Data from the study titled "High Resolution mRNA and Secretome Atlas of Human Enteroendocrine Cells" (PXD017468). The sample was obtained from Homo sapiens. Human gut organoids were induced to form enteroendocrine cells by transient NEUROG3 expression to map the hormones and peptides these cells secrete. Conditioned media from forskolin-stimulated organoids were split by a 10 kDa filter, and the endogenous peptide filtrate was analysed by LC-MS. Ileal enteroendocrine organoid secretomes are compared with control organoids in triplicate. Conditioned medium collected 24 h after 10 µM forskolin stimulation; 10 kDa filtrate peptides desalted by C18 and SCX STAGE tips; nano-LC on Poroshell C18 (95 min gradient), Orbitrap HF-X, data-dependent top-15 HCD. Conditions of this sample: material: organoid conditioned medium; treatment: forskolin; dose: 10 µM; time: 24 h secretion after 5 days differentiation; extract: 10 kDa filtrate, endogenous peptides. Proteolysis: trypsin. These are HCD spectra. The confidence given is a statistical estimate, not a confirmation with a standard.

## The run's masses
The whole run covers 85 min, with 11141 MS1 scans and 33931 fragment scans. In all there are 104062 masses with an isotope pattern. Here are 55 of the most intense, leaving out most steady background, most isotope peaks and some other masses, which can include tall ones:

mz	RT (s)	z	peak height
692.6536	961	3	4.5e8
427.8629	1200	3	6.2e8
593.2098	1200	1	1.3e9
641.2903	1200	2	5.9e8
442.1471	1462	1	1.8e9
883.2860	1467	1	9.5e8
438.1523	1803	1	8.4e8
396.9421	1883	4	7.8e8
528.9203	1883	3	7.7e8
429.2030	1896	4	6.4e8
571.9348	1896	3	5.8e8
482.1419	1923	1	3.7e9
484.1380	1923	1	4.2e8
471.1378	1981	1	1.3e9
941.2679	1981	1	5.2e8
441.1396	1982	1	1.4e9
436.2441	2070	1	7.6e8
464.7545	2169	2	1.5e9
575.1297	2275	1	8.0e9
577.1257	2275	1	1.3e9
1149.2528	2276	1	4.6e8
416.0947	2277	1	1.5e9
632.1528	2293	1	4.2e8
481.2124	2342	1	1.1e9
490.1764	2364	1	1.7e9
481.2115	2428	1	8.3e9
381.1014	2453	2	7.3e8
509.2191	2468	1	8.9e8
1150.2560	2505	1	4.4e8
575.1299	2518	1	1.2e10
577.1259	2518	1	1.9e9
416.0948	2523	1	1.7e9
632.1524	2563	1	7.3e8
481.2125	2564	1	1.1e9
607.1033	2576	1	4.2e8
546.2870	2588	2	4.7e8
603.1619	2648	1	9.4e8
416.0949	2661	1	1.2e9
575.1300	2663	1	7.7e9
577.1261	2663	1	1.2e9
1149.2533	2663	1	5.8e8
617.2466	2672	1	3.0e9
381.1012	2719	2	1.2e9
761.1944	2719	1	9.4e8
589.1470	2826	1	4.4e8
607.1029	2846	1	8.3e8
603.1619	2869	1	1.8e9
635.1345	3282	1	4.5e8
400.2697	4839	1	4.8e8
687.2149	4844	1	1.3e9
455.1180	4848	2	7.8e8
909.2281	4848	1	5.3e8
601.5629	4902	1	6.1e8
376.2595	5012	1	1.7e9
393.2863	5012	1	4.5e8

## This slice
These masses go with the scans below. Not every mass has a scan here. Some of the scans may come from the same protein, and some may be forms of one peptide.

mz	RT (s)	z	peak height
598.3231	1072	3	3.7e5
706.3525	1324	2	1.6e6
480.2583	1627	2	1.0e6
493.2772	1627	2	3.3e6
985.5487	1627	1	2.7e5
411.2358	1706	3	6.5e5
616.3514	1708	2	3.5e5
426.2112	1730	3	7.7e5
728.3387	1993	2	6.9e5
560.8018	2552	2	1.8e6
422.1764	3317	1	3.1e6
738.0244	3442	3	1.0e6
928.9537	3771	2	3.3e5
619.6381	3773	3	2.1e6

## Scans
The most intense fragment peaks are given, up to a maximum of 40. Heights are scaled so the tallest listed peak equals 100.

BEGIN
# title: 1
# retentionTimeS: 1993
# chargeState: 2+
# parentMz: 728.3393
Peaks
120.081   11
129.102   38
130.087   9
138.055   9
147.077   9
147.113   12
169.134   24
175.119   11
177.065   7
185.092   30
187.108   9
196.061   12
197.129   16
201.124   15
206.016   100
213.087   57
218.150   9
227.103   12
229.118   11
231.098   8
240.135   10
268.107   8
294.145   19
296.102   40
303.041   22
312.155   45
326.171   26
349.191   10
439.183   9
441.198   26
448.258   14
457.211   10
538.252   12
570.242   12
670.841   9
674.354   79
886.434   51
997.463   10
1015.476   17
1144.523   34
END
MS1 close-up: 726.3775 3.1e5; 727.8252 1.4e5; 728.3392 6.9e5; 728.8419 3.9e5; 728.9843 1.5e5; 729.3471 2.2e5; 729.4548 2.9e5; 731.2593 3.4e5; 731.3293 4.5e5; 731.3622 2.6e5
Top hit: DPVEEPDPEVMAK
Reliability: firm
From: Heterogeneous nuclear ribonucleoprotein R (HNRNPR, O43390)
Assigned peaks: 129.102 is y1-H2O, 130.087 is y1-NH3, 147.113 is y1, 169.134 is int PV-CO, 185.092 is a2, 197.129 is int PV, 201.124 is y2-NH3, 213.087 is b2, 218.150 is y2, 227.103 is int EP, 229.118 is int VE, 294.145 is b3-H2O, 312.155 is b3, 326.171 is int PVE, 349.191 is y3, 439.183 is int EPDP, 441.198 is b4, 448.258 is y4, 457.211 is int PEVM, 538.252 is int PDPEV, 570.242 is b5, 674.354 is y6, 886.434 is y8, 997.463 is y9-H2O, 1015.476 is y9, 1144.523 is y10

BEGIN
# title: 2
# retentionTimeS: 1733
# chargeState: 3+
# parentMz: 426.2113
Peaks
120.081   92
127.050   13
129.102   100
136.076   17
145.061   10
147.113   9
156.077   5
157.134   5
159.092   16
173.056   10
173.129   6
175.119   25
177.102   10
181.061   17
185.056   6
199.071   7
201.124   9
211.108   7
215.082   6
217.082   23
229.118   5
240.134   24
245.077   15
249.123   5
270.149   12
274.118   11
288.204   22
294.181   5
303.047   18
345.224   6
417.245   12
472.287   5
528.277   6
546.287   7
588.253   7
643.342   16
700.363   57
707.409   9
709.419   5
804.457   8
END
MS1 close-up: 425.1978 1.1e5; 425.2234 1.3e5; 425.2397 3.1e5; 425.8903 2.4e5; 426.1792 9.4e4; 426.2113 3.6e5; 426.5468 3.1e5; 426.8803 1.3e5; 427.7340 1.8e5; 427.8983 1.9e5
Top hit: DGFEKGPEELR
Reliability: firm
From: Thiosulfate sulfurtransferase (TST, Q16762)
Assigned peaks: 120.081 is imm F, 145.061 is a2, 173.056 is b2, 175.119 is y1, 288.204 is y2, 417.245 is y3, 528.277 is y4-H2O, 546.287 is y4, 643.342 is y5, 700.363 is y6

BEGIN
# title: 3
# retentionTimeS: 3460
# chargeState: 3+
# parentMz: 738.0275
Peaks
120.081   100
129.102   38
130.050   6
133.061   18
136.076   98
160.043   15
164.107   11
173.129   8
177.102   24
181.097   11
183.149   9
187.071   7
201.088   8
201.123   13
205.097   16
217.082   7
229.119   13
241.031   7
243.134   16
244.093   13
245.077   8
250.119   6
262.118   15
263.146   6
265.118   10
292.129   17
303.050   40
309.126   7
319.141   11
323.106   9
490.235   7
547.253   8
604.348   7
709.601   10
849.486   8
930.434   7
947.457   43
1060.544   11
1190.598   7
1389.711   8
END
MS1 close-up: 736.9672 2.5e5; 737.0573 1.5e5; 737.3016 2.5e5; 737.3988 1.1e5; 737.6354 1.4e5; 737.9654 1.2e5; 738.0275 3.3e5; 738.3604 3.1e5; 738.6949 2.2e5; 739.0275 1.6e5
Top hit: FGGFGEVESIELPMDNKTNK
Reliability: good
From: Heterogeneous nuclear ribonucleoprotein D0 (HNRNPD, Q14103)
Assigned peaks: 120.081 is imm F, 129.102 is y1-H2O, 177.102 is a2, 205.097 is b2, 262.118 is b3, 319.141 is int GGFG, 604.348 is y5, 930.434 is y8-NH3, 947.457 is y8, 1060.544 is y9, 1389.711 is y12

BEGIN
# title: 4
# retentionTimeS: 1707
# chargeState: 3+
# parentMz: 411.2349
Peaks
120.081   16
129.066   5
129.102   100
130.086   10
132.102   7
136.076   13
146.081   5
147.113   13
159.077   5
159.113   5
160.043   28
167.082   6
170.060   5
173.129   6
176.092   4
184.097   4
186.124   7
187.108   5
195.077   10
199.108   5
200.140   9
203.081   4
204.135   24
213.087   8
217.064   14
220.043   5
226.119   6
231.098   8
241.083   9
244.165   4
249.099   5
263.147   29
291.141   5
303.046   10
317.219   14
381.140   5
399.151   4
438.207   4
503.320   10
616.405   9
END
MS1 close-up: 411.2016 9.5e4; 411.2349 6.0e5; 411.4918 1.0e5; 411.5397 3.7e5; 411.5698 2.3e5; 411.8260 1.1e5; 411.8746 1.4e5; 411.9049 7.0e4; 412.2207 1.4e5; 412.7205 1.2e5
Top hit: EETGAKISVLGK
Reliability: good
From: KH domain-containing, RNA-binding, signal transduction-associated protein 1 (KHDRBS1, Q07666)
Assigned peaks: 129.102 is y1-H2O, 130.086 is y1-NH3, 147.113 is y1, 159.113 is y3(2+), 186.124 is y2-H2O, 187.108 is y2-NH3, 204.135 is y2, 231.098 is a2, 241.083 is b2-H2O, 317.219 is y3, 399.151 is b4-H2O, 503.320 is y5, 616.405 is y6

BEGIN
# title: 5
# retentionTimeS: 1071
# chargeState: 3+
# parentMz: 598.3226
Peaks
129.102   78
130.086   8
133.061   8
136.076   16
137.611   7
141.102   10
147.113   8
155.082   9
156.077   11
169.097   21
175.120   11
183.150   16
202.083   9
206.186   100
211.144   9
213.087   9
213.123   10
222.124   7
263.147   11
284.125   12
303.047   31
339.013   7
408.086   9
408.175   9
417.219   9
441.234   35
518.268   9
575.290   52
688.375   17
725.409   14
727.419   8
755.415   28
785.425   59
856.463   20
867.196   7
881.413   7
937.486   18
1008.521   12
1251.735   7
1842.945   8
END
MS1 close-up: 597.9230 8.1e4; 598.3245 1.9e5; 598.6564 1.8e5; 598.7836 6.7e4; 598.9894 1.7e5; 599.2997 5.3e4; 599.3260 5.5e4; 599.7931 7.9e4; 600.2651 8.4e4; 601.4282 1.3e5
Top hit: KPRSQQPDAPLGTGANR
Reliability: firm
From: Gastrin (GAST, P01350)
Assigned peaks: 175.120 is y1, 284.125 is int PDA, 417.219 is y4, 518.268 is y5, 575.290 is y6, 688.375 is y7, 725.409 is b6, 785.425 is y8, 856.463 is y9, 937.486 is b8, 1008.521 is b9

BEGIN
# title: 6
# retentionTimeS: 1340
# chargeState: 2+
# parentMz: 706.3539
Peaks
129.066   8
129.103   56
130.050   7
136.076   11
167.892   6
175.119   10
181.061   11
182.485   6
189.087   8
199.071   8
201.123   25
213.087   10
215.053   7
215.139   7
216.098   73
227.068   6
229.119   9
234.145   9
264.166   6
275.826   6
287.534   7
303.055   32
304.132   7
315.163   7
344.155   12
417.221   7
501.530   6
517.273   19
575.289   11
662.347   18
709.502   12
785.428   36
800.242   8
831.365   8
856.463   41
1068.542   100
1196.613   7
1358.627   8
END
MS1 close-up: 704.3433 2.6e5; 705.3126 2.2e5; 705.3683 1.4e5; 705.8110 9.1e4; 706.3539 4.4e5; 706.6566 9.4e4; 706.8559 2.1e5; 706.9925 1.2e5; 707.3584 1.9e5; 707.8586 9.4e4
Relative to scan 5, the neutral mass is about 381.25 Da lighter. Recurring here: scan 5's y1, y4, y6, y8 and y9. Moved by the same mass: scan 5's b6 to 344.155 (b3 here).
Top hit: SQQPDAPLGTGANR
Reliability: firm
From: Gastrin (GAST, P01350)
Assigned peaks: 129.066 is int GA, 175.119 is y1, 199.071 is b2-NH3, 213.087 is int PD, 216.098 is b2, 344.155 is b3, 417.221 is y4, 575.289 is y6, 785.428 is y8, 856.463 is y9, 1068.542 is y11, 1196.613 is y12

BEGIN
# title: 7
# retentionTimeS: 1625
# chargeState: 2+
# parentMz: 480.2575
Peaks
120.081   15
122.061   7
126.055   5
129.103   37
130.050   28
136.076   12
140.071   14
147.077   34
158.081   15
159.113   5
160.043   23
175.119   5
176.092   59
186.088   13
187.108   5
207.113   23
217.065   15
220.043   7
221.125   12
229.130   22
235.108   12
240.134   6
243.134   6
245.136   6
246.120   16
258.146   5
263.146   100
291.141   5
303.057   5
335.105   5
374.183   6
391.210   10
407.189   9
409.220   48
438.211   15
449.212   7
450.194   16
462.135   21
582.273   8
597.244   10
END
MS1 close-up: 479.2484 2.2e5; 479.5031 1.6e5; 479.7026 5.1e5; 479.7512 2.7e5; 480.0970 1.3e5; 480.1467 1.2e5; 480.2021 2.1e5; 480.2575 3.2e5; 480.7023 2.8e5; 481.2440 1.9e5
Top hit: unknown

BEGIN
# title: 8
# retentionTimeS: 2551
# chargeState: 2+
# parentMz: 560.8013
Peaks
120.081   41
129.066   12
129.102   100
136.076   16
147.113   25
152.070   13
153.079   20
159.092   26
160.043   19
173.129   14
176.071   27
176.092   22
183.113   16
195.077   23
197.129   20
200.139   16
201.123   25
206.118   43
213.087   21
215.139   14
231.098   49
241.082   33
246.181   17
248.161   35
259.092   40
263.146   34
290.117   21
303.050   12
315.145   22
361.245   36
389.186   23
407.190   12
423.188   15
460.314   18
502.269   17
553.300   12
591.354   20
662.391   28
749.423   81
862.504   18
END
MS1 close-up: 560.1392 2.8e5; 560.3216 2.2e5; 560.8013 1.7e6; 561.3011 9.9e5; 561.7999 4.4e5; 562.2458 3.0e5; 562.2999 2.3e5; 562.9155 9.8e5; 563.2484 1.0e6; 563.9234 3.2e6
Top hit: EEISAMVLTK
Reliability: firm
From: Endoplasmic reticulum chaperone BiP (HSPA5, P11021)
Assigned peaks: 129.102 is y1-H2O, 147.113 is y1, 231.098 is a2, 241.082 is b2-H2O, 248.161 is y2, 259.092 is b2, 290.117 is int SAM, 361.245 is y3, 389.186 is int SAMV, 460.314 is y4, 591.354 is y5, 662.391 is y6, 749.423 is y7, 862.504 is y8

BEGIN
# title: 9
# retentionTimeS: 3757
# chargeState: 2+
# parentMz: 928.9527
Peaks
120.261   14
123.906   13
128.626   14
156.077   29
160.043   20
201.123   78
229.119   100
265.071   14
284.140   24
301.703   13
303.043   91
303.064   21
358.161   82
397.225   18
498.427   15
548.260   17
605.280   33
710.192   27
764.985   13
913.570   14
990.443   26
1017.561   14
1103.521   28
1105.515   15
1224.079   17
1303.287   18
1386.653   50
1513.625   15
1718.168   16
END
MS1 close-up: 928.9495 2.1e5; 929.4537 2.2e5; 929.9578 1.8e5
Top hit: DLELPWLEQQGPASHH
Reliability: firm
From: Gastrin (GAST, P01350)
Assigned peaks: 156.077 is y1, 201.123 is a2, 229.119 is b2, 284.140 is int PW, 358.161 is b3, 397.225 is int LPW, 548.260 is y5, 605.280 is y6, 990.443 is y9, 1103.521 is y10, 1386.653 is y12

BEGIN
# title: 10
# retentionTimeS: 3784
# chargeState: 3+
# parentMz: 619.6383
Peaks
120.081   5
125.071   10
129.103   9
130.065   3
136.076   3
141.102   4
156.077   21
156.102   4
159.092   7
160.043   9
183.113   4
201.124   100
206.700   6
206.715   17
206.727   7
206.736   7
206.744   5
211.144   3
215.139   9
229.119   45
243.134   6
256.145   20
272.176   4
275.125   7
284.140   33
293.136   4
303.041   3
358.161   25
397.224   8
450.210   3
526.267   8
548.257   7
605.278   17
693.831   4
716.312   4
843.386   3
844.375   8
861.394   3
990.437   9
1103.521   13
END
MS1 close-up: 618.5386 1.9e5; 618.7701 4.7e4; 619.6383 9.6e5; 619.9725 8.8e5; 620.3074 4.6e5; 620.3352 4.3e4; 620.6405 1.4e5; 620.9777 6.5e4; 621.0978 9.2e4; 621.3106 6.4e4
Same neutral mass as scan 9, at another charge and at about the same time. The peaks in common include that scan's b2, b3, y1, y5, y6, y9 and y10.
Top hit: DLELPWLEQQGPASHH
Reliability: firm
From: Gastrin (GAST, P01350)
Assigned peaks: 156.077 is y1, 159.092 is imm W, 201.124 is a2, 211.144 is int LP, 215.139 is int LE-CO, 229.119 is b2, 243.134 is int LE, 256.145 is int PW-CO, 275.125 is y2-H2O, 284.140 is int PW, 293.136 is y2, 358.161 is b3, 397.224 is int LPW, 526.267 is int ELPW, 548.257 is y5, 605.278 is y6, 693.831 is y12(2+), 716.312 is y7-NH3, 843.386 is y8-H2O, 844.375 is y8-NH3, 861.394 is y8, 990.437 is y9, 1103.521 is y10

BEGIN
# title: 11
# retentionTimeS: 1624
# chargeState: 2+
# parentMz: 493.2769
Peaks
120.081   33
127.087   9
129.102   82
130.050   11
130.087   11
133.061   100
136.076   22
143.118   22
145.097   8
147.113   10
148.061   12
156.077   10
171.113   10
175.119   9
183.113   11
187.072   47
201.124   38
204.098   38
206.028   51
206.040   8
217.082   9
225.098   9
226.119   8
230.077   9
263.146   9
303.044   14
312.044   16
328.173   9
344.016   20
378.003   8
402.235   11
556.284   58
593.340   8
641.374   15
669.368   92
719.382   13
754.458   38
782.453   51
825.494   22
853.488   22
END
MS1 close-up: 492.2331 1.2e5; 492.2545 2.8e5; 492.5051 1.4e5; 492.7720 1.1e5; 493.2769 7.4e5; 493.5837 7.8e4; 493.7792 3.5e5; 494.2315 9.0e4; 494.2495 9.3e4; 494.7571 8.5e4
Top hit: NGRVEIIAN
Reliability: firm
From: Endoplasmic reticulum chaperone BiP (HSPA5, P11021)
Assigned peaks: 133.061 is y1, 187.072 is y2-NH3, 204.098 is y2, 328.173 is b3, 556.284 is b5, 641.374 is a6, 669.368 is b6, 754.458 is a7, 782.453 is b7, 825.494 is a8, 853.488 is b8

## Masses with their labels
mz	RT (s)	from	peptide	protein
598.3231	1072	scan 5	KPRSQQPDAPLGTGANR	GAST
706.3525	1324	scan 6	SQQPDAPLGTGANR	GAST
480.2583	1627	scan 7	unlabelled	-
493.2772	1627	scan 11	NGRVEIIAN	HSPA5
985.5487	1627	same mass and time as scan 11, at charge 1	NGRVEIIAN	HSPA5
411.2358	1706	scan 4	EETGAKISVLGK	KHDRBS1
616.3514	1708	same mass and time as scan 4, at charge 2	EETGAKISVLGK	KHDRBS1
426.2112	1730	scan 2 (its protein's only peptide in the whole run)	DGFEKGPEELR	TST (rests on one peptide)
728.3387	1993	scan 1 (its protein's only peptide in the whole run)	DPVEEPDPEVMAK	HNRNPR (rests on one peptide)
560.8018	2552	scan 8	EEISAMVLTK	HSPA5
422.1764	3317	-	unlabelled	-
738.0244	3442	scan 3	FGGFGEVESIELPMDNKTNK	HNRNPD
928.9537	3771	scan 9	DLELPWLEQQGPASHH	GAST
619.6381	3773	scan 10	DLELPWLEQQGPASHH	GAST

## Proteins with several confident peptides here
- Scans 5, 6, 9 and 10: 3 peptides of Gastrin (GAST, P01350). These scans cover residues 24-56 of its 101 residues.
- Scans 8 and 11: 2 peptides of Endoplasmic reticulum chaperone BiP (HSPA5, P11021). These scans cover residues 47-55 and 143-152 of its 654 residues.